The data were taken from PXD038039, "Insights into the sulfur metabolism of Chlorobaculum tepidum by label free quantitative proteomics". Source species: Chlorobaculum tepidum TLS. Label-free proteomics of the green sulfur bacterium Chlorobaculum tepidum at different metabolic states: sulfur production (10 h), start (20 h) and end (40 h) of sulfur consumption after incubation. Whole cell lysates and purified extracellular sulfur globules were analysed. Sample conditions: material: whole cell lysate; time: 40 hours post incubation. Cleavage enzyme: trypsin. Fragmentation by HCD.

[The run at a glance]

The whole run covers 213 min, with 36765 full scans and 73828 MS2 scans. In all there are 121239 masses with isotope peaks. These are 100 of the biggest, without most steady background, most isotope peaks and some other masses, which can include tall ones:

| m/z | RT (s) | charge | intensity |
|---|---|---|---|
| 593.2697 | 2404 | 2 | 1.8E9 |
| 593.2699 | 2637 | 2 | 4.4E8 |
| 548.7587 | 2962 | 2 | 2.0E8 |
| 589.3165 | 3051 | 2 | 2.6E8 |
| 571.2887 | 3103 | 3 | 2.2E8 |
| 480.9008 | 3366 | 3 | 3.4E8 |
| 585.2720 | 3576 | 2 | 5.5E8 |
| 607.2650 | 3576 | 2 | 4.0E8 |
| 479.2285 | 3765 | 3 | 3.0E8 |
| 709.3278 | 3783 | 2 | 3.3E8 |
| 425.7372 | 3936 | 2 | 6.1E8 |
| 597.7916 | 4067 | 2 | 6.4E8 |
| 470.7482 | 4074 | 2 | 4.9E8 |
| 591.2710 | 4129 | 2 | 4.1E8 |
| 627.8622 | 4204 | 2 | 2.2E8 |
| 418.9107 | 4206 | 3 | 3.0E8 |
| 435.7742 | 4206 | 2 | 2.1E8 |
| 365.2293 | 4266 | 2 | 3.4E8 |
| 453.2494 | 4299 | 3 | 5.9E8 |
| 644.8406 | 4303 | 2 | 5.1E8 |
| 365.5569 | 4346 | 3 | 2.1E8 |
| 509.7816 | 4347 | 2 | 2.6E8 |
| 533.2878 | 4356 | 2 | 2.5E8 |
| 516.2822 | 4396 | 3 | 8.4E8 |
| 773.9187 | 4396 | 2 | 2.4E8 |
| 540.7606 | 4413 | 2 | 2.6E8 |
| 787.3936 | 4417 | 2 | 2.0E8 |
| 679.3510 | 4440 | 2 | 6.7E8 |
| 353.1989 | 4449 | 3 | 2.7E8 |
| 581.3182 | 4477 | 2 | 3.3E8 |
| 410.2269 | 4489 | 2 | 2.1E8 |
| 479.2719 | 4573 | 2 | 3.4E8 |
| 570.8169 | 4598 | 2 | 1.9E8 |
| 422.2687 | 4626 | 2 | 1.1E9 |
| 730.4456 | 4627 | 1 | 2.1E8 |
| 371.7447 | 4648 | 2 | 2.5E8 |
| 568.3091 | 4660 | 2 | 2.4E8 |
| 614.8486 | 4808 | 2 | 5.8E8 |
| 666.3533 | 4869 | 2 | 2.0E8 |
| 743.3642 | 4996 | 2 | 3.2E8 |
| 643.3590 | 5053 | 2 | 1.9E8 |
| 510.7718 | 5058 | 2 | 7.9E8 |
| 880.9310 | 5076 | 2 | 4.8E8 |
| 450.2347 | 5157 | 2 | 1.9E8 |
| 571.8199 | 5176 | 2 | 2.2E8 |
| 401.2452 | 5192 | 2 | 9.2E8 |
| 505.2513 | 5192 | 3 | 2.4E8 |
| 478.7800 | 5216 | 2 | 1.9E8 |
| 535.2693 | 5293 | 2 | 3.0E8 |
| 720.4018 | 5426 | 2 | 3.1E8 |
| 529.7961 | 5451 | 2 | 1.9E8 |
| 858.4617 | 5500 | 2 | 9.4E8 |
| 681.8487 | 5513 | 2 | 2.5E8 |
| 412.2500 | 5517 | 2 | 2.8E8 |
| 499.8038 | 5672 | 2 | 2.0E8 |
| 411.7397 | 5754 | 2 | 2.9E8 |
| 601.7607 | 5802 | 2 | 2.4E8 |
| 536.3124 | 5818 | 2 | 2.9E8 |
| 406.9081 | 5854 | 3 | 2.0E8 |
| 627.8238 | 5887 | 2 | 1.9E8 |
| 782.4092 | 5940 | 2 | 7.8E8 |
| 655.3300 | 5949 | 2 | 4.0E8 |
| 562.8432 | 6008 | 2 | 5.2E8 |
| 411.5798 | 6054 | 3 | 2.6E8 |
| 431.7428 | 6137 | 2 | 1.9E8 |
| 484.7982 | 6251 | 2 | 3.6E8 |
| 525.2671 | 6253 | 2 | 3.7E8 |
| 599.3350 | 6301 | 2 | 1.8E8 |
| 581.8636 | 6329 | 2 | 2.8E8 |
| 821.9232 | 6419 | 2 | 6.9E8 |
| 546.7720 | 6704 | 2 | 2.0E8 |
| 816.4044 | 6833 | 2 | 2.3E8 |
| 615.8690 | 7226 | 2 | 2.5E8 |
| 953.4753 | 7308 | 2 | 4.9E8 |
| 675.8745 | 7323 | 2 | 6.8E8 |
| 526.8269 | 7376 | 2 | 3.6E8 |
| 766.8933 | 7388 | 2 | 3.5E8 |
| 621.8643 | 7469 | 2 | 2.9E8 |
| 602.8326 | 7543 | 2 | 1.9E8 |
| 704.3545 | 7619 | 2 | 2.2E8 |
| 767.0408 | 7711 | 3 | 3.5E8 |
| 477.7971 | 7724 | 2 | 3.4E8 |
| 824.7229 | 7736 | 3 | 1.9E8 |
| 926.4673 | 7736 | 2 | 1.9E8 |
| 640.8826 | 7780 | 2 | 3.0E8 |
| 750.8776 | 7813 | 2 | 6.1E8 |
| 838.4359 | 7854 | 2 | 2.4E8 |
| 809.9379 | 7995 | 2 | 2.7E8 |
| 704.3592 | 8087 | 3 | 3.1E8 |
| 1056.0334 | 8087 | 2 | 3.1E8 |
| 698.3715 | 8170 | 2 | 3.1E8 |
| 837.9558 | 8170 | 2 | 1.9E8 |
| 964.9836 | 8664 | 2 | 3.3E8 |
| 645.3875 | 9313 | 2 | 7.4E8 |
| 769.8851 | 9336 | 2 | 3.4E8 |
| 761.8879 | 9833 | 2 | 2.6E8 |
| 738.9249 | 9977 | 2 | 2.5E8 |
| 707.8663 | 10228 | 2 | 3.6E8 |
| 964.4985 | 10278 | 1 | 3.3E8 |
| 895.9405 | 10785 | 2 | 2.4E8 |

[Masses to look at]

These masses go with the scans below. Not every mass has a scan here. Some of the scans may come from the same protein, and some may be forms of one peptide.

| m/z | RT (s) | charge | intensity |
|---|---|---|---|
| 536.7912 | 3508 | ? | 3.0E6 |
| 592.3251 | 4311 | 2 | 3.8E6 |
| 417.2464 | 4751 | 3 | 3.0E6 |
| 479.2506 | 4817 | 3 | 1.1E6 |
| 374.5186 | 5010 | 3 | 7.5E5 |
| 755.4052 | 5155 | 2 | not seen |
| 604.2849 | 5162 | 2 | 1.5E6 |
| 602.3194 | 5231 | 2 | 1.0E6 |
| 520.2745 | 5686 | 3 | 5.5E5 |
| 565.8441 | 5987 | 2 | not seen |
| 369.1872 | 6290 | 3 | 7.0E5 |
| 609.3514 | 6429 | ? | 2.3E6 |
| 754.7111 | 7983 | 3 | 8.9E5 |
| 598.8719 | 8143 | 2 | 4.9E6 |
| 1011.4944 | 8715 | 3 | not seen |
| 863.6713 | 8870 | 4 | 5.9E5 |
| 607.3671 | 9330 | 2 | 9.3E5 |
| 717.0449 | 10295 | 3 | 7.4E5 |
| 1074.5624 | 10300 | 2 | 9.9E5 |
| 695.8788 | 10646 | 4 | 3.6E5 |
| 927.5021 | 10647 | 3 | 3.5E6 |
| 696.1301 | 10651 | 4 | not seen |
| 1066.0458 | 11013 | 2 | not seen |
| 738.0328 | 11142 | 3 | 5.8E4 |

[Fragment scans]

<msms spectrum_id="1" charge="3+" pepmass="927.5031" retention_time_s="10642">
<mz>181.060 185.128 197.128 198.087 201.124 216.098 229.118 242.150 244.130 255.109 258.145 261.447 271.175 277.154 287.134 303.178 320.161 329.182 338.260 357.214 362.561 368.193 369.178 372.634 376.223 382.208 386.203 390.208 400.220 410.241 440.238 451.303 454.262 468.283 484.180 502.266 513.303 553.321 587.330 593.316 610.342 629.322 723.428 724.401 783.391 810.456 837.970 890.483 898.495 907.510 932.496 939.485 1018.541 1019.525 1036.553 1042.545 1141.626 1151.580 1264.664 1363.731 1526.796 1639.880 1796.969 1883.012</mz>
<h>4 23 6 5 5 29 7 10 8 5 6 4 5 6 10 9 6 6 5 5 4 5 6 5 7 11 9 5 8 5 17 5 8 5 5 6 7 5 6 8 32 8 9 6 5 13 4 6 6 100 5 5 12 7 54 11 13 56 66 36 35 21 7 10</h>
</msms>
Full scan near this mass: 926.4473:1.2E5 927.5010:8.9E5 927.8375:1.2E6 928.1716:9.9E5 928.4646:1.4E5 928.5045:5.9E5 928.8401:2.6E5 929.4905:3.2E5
Ion assignments:
ion	m/z
y8	907.510
y11	1264.664
y10	1151.580
y9	1036.553
y12	1363.731
y13	1526.796
y5	610.342
internal SQ	216.098
b2	185.128
y14	1639.880
y3	440.238
y7	810.456
b12	1141.626
y9-18	1018.541
b11	1042.545
b4-18	382.208
y17	1883.012
internal QL	242.150
internal ASQ	287.134
y2	303.178
y6	723.428
internal SQLG	386.203
b4	400.220
y5-17	593.316
y8^2	454.262
internal SGV	244.130
internal VLY	376.223
y9-17	1019.525
internal LD	229.118
b5	513.303
internal SQL	329.182
internal LGS	258.145
y8-17	890.483
internal LY	277.154
b9	898.495
internal PSIGL	468.283
internal SQ-18	198.087
y4	553.321
internal LS	201.124
internal LSGV	357.214
Top candidate: LASQLGSQLSGVLYVLDEPSIGLHQR
Confidence: high, 99%
Not ruled out: none found

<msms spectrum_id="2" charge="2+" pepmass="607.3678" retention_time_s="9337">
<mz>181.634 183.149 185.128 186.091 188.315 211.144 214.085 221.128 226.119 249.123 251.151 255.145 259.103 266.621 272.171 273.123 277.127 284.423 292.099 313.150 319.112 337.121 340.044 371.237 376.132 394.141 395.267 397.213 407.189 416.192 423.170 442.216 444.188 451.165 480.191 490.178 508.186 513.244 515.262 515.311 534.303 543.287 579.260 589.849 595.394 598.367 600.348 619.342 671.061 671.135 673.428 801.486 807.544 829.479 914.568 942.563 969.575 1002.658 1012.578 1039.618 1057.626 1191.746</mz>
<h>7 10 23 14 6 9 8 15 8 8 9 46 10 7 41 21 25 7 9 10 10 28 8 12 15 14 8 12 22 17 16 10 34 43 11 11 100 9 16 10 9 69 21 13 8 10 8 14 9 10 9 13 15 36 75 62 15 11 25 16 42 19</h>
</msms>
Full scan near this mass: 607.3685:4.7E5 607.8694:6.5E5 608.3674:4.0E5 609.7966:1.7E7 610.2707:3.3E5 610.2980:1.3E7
Ion assignments: no assignments
Top candidate: no confident match

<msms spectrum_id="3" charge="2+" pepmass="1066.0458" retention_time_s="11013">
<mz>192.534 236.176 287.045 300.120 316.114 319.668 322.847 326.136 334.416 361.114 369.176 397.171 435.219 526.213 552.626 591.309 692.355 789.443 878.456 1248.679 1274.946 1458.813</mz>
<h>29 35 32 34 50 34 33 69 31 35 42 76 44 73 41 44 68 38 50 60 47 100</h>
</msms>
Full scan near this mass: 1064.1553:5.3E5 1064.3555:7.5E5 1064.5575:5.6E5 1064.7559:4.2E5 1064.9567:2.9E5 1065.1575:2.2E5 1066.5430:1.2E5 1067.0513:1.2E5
Ion assignments:
ion	m/z
y16	1458.813
b4	397.171
b5	526.213
b3	326.136
y8	692.355
y14	1248.679
y10	878.456
internal DAE	316.114
y5	435.219
y7	591.309
a4	369.176
Top candidate: (pyro)-QVDAEFPLGSLISVTGVSGSGK
Confidence: fairly high, 90%
Not ruled out: none found

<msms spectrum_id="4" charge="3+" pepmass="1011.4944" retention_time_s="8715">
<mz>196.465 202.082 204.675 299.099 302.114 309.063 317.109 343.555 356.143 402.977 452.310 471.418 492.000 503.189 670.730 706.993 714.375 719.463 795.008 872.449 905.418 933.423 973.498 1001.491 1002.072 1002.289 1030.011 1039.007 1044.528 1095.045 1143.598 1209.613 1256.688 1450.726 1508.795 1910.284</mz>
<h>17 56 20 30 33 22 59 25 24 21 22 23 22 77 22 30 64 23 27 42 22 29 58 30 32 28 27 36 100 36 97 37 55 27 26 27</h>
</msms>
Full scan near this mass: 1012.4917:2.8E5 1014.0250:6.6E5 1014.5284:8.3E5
Ion assignments:
ion	m/z
y10	1044.528
y11	1143.598
b4	503.189
y6	714.375
b3	317.109
y9	973.498
b2	202.082
y12	1256.688
y8	872.449
y23^2	1095.045
internal DW	302.114
b3-18	299.099
y21-17^2	1001.491
y29-18^2	1450.726
y22-17^2	1030.011
internal PEE	356.143
Top candidate: NSDWIIDLGPEGGNGGGHIVATGTPEEIAR
Confidence: fairly high, 90%
Not ruled out: none found

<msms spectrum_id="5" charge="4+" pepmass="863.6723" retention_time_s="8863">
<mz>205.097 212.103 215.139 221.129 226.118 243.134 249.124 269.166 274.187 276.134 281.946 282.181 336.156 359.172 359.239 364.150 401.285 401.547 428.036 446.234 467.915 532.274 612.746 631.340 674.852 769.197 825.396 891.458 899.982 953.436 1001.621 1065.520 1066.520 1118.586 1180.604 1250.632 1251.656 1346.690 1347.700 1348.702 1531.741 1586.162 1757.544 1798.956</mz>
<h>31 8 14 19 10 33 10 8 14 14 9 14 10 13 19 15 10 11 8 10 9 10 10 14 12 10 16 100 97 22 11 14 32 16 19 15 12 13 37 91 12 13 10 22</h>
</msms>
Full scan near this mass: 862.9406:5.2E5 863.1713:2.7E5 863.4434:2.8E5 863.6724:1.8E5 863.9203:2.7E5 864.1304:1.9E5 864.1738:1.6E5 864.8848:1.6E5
Ion assignments:
ion	m/z
y7	891.458
a2	221.129
y10	1118.586
y22-18^2	1250.632
b3	364.150
y5	631.340
y2	274.187
b2	249.124
a3	336.156
y4	532.274
y7^2	446.234
Top candidate: TFDVGYSYAGKEHLYPQTFQGAVPYVEEVR picked at isotope +1
Confidence: low, 60%
Not ruled out: none of these - low, 40%

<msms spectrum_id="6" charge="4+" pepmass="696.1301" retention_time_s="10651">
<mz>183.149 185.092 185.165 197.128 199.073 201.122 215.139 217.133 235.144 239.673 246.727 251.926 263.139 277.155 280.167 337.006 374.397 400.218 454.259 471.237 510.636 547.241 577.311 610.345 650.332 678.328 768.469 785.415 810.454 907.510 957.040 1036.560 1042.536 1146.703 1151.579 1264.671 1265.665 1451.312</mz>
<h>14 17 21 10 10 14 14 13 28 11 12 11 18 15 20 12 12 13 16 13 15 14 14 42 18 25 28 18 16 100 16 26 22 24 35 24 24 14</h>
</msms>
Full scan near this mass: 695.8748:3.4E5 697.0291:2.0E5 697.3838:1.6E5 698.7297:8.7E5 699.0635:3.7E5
Ion assignments:
ion	m/z
y8	907.510
y5	610.345
y10	1151.579
internal YV-28	235.144
y9	1036.560
y11 13C	1265.665
y11	1264.671
b11	1042.536
b8	785.415
internal YV	263.139
internal PS	185.092
y7	810.454
y8^2	454.259
internal LY	277.155
internal LS	201.122
b4	400.218
Top candidate: LASQLGSQLSGVLYVLDEPSIGLHQR picked at isotope +1
Confidence: fairly high, 90%
Not ruled out: none found

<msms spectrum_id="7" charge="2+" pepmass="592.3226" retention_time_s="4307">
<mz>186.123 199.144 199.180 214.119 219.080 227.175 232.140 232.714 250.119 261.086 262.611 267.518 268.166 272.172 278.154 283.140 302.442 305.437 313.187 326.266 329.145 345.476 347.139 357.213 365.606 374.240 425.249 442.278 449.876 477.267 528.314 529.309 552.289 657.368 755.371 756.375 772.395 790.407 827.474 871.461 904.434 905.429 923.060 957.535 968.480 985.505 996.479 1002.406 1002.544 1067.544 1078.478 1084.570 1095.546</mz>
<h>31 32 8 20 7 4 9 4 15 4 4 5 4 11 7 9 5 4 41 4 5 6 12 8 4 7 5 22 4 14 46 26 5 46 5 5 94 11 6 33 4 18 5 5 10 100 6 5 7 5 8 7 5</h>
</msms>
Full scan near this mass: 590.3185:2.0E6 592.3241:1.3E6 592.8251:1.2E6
Ion assignments:
ion	m/z
y9	985.505
y7	772.395
y6	657.368
b3	313.187
y8	871.461
b2	199.144
internal VN-28	186.123
y5	529.309
y4	442.278
internal VN	214.119
y9-17	968.480
y2	232.140
y10	1084.570
y7-17	755.371
internal NVD	329.145
y4-17	425.249
y10-17	1067.544
internal PIG	268.166
Top candidate: VVNVDQSPIGR
Confidence: high, 99%
Not ruled out: none found

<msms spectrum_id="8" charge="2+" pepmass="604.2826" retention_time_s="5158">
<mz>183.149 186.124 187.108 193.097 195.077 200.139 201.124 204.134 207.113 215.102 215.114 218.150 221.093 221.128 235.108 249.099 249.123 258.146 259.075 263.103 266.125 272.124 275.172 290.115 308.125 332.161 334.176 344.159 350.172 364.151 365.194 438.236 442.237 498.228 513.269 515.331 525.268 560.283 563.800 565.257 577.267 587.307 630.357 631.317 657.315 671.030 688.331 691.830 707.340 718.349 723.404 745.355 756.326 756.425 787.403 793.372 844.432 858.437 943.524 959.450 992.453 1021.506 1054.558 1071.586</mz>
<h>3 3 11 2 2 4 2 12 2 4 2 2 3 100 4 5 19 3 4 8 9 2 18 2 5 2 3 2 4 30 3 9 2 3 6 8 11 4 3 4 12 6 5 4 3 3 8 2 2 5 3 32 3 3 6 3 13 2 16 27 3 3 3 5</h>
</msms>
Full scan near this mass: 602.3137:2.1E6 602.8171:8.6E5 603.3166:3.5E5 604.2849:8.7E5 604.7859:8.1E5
Ion assignments:
ion	m/z
a2	221.128
y7	745.355
b3	364.151
y9	959.450
b2	249.123
y3	275.172
y2	204.134
y2-17	187.108
y5	525.268
y4	438.236
y6	688.331
internal FD	263.103
internal GYS	308.125
internal DV	215.102
internal YA	235.108
y2-18	186.124
internal GY	221.093
y3-17	258.146
internal GY-28	193.097
internal GYS-18	290.115
internal YA-28	207.113
internal DVG	272.124
Top candidate: TFDVGYSYAGK
Confidence: high, 99%
Not ruled out: none found

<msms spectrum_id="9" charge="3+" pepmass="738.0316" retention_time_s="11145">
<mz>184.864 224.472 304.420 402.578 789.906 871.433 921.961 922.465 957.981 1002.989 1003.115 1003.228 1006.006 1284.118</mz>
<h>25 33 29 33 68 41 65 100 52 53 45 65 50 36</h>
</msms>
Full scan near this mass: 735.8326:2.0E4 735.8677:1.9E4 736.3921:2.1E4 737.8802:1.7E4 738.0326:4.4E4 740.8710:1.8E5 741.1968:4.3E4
Ion assignments:
ion	m/z
y15^2 13C	922.465
y13^2	789.906
y15^2	921.961
y17^2	1006.006
y14^2	871.433
Top candidate: SNPATYTGAFTFIRDFFTR
Confidence: low, 60%
Not ruled out: none of these - low, 40%

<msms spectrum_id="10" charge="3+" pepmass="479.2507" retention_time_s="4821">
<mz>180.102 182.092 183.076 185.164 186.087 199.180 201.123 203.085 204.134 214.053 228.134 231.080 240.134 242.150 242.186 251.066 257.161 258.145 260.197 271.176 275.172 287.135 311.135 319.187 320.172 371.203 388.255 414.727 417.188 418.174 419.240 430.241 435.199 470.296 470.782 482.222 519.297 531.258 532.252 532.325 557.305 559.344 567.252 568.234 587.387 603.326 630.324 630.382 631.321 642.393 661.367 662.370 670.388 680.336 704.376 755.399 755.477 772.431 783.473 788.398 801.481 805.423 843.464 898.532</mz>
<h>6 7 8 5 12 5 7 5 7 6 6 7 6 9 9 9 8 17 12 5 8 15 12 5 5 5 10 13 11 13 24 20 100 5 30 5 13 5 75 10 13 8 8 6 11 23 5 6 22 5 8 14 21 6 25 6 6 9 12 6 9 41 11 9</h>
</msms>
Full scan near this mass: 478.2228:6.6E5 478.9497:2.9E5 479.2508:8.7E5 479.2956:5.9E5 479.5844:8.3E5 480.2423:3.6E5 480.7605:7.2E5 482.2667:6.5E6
Ion assignments:
ion	m/z
b3	435.199
b4	532.252
y7	805.423
y6	704.376
a5	603.326
b5	631.321
y2-17	258.145
internal TGQ	287.135
b3-17	418.174
y4	519.297
internal GQ	186.087
b3-18	417.188
y3	388.255
internal LQ	242.150
y2	275.172
y2-18	257.161
internal VT	201.123
y7-17	788.398
y5-17	630.324
b2	320.172
Top candidate: RYDPVTGQMLQK
Confidence: high, 99%
Not ruled out: none found
Further peaks fit a co-eluting peptide: RVDSVLLR, charge 2, m/z 479.30; its peaks: b3 371.203, b5 557.305, y5 587.387, b6 670.388, b7 783.473, y7 801.481

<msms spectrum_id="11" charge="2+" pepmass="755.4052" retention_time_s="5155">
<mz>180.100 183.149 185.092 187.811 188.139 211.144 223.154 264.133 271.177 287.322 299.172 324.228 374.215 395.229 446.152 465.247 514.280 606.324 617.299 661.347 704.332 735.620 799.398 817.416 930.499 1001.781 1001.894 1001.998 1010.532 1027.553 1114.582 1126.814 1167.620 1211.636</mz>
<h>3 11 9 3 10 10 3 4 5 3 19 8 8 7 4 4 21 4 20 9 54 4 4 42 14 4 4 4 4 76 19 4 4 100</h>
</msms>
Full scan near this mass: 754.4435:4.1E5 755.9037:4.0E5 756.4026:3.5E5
Ion assignments:
ion	m/z
y12	1211.636
y10	1027.553
y7	704.332
y8	817.416
y10^2	514.280
y6	617.299
y11	1114.582
b3	299.172
y9	930.499
internal PL-28	183.149
internal PL	211.144
y13-18^2	661.347
internal PS	185.092
internal PLL	324.228
y3	374.215
internal PSPL	395.229
a3	271.177
b5-18	465.247
y10-17	1010.532
y8-18	799.398
y12^2	606.324
Top candidate: LGQPSPLLSGGEAQR
Confidence: high, 99%
Not ruled out: none found

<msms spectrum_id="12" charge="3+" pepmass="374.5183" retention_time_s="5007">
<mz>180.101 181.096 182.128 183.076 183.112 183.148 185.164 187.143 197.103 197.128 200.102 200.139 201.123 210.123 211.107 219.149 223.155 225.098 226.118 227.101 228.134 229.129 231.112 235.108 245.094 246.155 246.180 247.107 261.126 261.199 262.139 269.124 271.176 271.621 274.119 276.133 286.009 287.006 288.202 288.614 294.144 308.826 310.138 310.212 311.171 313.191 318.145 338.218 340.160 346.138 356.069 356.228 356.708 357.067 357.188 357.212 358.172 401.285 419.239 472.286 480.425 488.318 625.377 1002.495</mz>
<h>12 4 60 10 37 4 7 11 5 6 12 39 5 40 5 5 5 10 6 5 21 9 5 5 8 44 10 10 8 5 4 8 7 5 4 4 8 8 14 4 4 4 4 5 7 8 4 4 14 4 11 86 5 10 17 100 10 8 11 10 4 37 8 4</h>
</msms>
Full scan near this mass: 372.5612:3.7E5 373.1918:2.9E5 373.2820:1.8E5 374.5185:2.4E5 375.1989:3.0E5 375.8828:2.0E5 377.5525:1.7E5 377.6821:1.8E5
Ion assignments:
ion	m/z
y4	488.318
y2	288.202
y5^2	313.191
y5	625.377
y2-17	271.176
y6^2	356.708
b3-64	346.138
Top candidate: M(ox)DFSHISIR
Confidence: fairly high, 90%
Not ruled out: none found

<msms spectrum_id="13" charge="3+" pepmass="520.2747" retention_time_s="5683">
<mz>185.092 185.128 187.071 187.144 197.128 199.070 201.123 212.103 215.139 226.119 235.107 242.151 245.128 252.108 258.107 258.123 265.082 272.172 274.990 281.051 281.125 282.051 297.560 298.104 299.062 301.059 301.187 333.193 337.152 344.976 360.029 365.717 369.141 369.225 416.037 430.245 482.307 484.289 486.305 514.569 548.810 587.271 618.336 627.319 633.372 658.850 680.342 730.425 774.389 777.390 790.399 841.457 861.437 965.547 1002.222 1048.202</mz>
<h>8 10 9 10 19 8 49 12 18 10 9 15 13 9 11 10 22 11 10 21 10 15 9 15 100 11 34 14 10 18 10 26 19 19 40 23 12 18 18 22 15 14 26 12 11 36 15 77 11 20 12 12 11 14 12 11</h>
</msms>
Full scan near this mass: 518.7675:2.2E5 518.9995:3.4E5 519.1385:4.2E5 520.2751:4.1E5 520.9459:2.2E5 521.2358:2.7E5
Ion assignments:
ion	m/z
y7	730.425
b2	201.123
y3	301.187
y7^2	365.717
internal PFGK	430.245
y5	486.305
internal GAI	242.151
b6	587.271
internal FGK	333.193
y8-18	841.457
internal EGA	258.107
y6	633.372
Top candidate: SLEEGAIEPFGKPGK
Confidence: high, 99%
Not ruled out: none found

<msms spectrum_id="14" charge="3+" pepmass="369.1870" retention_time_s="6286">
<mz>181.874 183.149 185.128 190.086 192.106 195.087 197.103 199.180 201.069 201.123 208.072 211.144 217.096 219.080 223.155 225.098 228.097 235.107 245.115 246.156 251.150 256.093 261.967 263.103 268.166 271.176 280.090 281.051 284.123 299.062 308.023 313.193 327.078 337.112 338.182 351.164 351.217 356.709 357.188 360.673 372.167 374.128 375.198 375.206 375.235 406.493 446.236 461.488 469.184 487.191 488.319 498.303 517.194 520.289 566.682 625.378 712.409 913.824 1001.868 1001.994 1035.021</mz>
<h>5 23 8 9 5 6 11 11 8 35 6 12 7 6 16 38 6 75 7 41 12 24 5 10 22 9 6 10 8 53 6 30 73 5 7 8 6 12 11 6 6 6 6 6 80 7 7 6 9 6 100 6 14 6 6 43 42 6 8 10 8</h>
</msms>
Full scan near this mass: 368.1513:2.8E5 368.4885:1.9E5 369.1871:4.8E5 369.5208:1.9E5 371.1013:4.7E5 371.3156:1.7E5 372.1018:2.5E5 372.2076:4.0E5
Compared with scan 12, this peptide measures about 15.99 Da lighter. The peaks in common include scan 12's y4, y5, y5^2 and y6^2.
Ion assignments:
ion	m/z
y4	488.319
y3	375.235
y5	625.378
y6	712.409
y5^2	313.193
y6^2	356.709
y2-17	271.176
internal SHI	338.182
internal DFSH	487.191
a2	219.080
internal FSH	372.167
Top candidate: MDFSHISIR
Confidence: high, 99%
Not ruled out: none found

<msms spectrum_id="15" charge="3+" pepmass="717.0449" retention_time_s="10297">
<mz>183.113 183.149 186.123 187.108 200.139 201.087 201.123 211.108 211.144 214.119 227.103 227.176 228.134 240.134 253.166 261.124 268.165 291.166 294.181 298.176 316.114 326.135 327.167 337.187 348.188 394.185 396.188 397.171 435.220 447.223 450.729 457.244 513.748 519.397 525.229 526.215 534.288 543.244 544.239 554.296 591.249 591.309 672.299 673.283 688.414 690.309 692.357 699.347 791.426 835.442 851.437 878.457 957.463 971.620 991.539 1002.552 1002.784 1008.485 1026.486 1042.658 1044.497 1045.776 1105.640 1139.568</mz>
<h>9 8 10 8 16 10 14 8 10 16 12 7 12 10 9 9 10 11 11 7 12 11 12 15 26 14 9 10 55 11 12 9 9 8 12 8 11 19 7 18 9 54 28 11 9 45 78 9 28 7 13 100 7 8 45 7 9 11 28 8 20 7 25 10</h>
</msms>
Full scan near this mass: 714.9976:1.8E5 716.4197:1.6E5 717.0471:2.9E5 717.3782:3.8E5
Ion assignments:
ion	m/z
y10	878.457
y8	692.357
y5	435.220
y7	591.309
y11	991.539
b6	690.309
b10-18	1026.486
y9	791.426
b6-18	672.299
y4	348.188
b10	1044.497
b5	543.244
a2	200.139
internal SL	201.123
internal DAE	316.114
b5-18	525.229
b2	228.134
b6-17	673.283
y6	534.288
y3	291.166
b3-17	326.135
internal AE	201.087
b4-17	397.171
internal PLG	268.165
internal PL	211.144
y2-18	186.123
b11-18	1139.568
internal SL-18	183.113
b4-18	396.188
b5-17	526.215
internal PL-28	183.149
b2-17	211.108
y2-17	187.108
internal LI	227.176
b9	957.463
Top candidate: QVDAEFPLGSLISVTGVSGSGK picked at isotope +1
Confidence: high, 99%
Not ruled out: none found

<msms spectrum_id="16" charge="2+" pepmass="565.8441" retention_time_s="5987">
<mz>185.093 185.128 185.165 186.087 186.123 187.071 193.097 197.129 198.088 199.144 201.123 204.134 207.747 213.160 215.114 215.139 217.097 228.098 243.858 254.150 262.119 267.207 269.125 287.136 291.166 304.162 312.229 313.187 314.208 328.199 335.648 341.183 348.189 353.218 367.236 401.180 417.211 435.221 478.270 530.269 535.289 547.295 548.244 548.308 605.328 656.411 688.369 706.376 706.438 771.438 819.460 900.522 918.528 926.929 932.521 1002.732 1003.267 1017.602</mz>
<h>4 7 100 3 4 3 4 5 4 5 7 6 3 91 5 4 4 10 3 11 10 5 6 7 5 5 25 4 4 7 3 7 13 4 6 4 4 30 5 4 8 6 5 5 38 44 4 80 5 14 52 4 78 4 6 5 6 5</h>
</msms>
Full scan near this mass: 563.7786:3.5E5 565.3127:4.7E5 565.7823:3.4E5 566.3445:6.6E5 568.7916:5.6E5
Ion assignments:
ion	m/z
a2	185.165
b2	213.160
y8	706.376
y10	918.528
y9	819.460
y7	605.328
y5	435.221
b3	312.229
y4	348.189
internal IS	201.123
y2	204.134
y3	291.166
y11	1017.602
internal VV	199.144
y6	548.308
internal IT-18	197.129
y2-18	186.123
internal VIT	314.208
y5-18	417.211
y10-18	900.522
y8-18	688.369
internal IT	215.139
Top candidate: LVVITGISGSGK
Confidence: high, 99%
Not ruled out: none found

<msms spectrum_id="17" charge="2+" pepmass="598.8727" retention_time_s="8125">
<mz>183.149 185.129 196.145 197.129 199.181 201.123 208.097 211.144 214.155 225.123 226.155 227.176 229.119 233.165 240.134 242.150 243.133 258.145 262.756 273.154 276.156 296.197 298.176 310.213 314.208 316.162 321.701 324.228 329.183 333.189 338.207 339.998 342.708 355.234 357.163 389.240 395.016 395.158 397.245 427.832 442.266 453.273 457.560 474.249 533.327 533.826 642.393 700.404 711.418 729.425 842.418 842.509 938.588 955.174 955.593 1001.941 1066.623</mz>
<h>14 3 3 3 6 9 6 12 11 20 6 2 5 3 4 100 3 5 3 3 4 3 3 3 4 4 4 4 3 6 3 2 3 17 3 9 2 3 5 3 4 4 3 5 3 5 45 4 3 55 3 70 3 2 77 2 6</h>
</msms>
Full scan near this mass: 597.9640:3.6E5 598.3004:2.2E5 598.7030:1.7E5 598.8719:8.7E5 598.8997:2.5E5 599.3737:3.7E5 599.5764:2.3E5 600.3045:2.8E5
Ion assignments:
ion	m/z
b2	242.150
y9	955.593
y8	842.509
y7	729.425
y6	642.393
b2-17	225.123
b3	355.234
internal PL-28	183.149
internal PL	211.144
a2	214.155
internal LS	201.123
internal IL-28	199.181
y3	333.189
y10-17	1066.623
internal VTG	258.145
internal SPLV	397.245
internal ILS	314.208
y6^2	321.701
y3-17	316.162
internal QILS	442.266
internal VTG-18	240.134
y10-18^2	533.327
internal ILS-18	296.197
internal LSP	298.176
internal PLV	310.213
y7-18	711.418
b3-17	338.207
internal IL	227.176
Top candidate: LQILSPLVTGR
Confidence: high, 99%
Not ruled out: none found

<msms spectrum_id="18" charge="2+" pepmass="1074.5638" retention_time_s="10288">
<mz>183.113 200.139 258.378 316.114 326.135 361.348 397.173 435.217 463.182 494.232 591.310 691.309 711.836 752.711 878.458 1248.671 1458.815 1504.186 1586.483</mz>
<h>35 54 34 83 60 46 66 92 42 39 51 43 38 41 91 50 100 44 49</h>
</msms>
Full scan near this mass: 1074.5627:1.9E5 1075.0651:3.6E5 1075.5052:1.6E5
Compared with scan 3, the neutral mass is about 17.04 Da heavier. Recurring here: scan 3's y5, y7, y10, y14 and y16.
Ion assignments:
ion	m/z
y16	1458.815
y5	435.217
y10	878.458
internal DAE	316.114
b4-17	397.173
b3-17	326.135
a2	200.139
y7	591.310
y14	1248.671
internal DAEF	463.182
Top candidate: QVDAEFPLGSLISVTGVSGSGK
Confidence: low, 60%
Not ruled out: none of these - low, 40%

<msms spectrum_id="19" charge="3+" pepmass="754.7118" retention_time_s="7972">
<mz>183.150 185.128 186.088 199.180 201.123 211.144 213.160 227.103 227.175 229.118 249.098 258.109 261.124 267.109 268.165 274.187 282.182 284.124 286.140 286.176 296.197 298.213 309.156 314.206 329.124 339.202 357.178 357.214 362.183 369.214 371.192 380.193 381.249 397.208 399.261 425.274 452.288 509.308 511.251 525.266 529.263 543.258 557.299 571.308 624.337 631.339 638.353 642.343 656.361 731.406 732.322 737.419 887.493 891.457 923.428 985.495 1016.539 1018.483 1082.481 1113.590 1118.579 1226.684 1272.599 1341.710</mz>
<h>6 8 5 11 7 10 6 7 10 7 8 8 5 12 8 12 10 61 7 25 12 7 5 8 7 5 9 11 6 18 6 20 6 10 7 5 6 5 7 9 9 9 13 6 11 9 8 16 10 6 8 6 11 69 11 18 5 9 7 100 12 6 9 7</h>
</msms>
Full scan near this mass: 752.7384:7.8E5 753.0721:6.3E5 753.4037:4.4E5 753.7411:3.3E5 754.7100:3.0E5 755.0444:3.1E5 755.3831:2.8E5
Ion assignments:
ion	m/z
y7	891.457
b3	380.193
b2	267.109
y10	1118.579
y2	274.187
b11	1272.599
b4	543.258
y5	631.339
internal AVP	268.165
b2-18	249.098
b3-18	362.183
Top candidate: EHLYPQTFQGAVPYVEEVR
Confidence: fairly high, 90%
Not ruled out: none found

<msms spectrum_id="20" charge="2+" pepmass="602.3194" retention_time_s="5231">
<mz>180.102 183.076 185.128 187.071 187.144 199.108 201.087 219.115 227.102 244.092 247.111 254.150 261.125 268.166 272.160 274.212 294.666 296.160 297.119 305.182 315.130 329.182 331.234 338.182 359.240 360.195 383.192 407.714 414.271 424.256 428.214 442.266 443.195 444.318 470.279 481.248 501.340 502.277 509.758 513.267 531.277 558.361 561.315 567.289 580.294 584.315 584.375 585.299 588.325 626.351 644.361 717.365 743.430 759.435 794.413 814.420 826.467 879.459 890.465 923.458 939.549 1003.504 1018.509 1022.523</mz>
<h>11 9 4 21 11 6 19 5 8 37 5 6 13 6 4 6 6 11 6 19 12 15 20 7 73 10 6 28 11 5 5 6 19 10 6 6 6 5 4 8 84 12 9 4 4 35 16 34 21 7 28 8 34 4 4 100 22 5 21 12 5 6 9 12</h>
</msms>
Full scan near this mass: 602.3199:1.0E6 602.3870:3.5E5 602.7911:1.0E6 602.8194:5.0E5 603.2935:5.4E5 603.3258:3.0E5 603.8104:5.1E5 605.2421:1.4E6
Ion assignments:
ion	m/z
y5	531.277
y7	743.430
y6	644.361
y8-64	826.467
y8	890.465
b2	201.087
b4-18	443.195
y3	305.182
b3-18	296.160
internal IM(ox)V	360.195
b2-18	183.076
y5-18	513.267
y6-18	626.351
y9-64^2	470.279
y9^2	502.277
y9-64	939.549
Top candidate: EAIM(ox)VLPEGTK
Confidence: high, 99%
Not ruled out: none found
Further peaks fit a co-eluting peptide: DAGFPEHLYR, charge 2, m/z 602.79; its peaks: b2 187.071, b3 244.092, y2 338.182, y4 588.325, y5 717.365, y6 814.420, y8 1018.509

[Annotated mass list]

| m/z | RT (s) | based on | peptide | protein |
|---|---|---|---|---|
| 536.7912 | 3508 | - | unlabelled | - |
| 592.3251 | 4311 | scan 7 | VVNVDQSPIGR | uvrA1 |
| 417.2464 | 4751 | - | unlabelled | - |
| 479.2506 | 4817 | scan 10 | RYDPVTGQMLQK | uvrA1 |
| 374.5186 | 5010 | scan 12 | M(ox)DFSHISIR | uvrA1 |
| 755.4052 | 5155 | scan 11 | LGQPSPLLSGGEAQR | uvrA1 |
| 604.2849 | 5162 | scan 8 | TFDVGYSYAGK | uvrA1 |
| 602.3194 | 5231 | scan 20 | EAIM(ox)VLPEGTK | uvrA1 |
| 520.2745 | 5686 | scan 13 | SLEEGAIEPFGKPGK | uvrA1 |
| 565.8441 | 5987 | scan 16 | LVVITGISGSGK | uvrA1 |
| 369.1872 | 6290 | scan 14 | MDFSHISIR | uvrA1 |
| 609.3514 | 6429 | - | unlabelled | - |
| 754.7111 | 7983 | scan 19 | EHLYPQTFQGAVPYVEEVR | uvrA1 |
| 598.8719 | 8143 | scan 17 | LQILSPLVTGR | uvrA1 |
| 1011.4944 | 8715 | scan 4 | NSDWIIDLGPEGGNGGGHIVATGTPEEIAR | uvrA1 |
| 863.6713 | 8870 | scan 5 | TFDVGYSYAGKEHLYPQTFQGAVPYVEEVR picked at isotope +1 (uncertain) | uvrA1, if the peptide is right |
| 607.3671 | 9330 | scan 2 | unlabelled | - |
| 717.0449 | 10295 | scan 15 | QVDAEFPLGSLISVTGVSGSGK picked at isotope +1 | uvrA1 |
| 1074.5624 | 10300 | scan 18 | QVDAEFPLGSLISVTGVSGSGK (uncertain) | uvrA1, if the peptide is right |
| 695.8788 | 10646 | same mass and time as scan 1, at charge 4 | LASQLGSQLSGVLYVLDEPSIGLHQR | uvrA1 |
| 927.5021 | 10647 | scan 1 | LASQLGSQLSGVLYVLDEPSIGLHQR | uvrA1 |
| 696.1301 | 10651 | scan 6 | LASQLGSQLSGVLYVLDEPSIGLHQR picked at isotope +1 | uvrA1 |
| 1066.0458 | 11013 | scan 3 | (pyro)-QVDAEFPLGSLISVTGVSGSGK | uvrA1 |
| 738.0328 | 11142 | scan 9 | SNPATYTGAFTFIRDFFTR (uncertain) | uvrA1, if the peptide is right |

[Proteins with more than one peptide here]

- Scans 1, 3, 4, 6, 7, 8, 10, 11, 12, 13, 14, 15, 16, 17, 19 and 20: 13 peptides of UvrABC system protein A (uvrA1, Q8KBU3). These scans cover residues 1-9, 28-39, 120-131, 139-160, 304-318, 359-388, 502-527, 628-649, 687-697, 825-839 and 899-928 of its 950 residues. Scans 5, 9 and 18 may belong here too.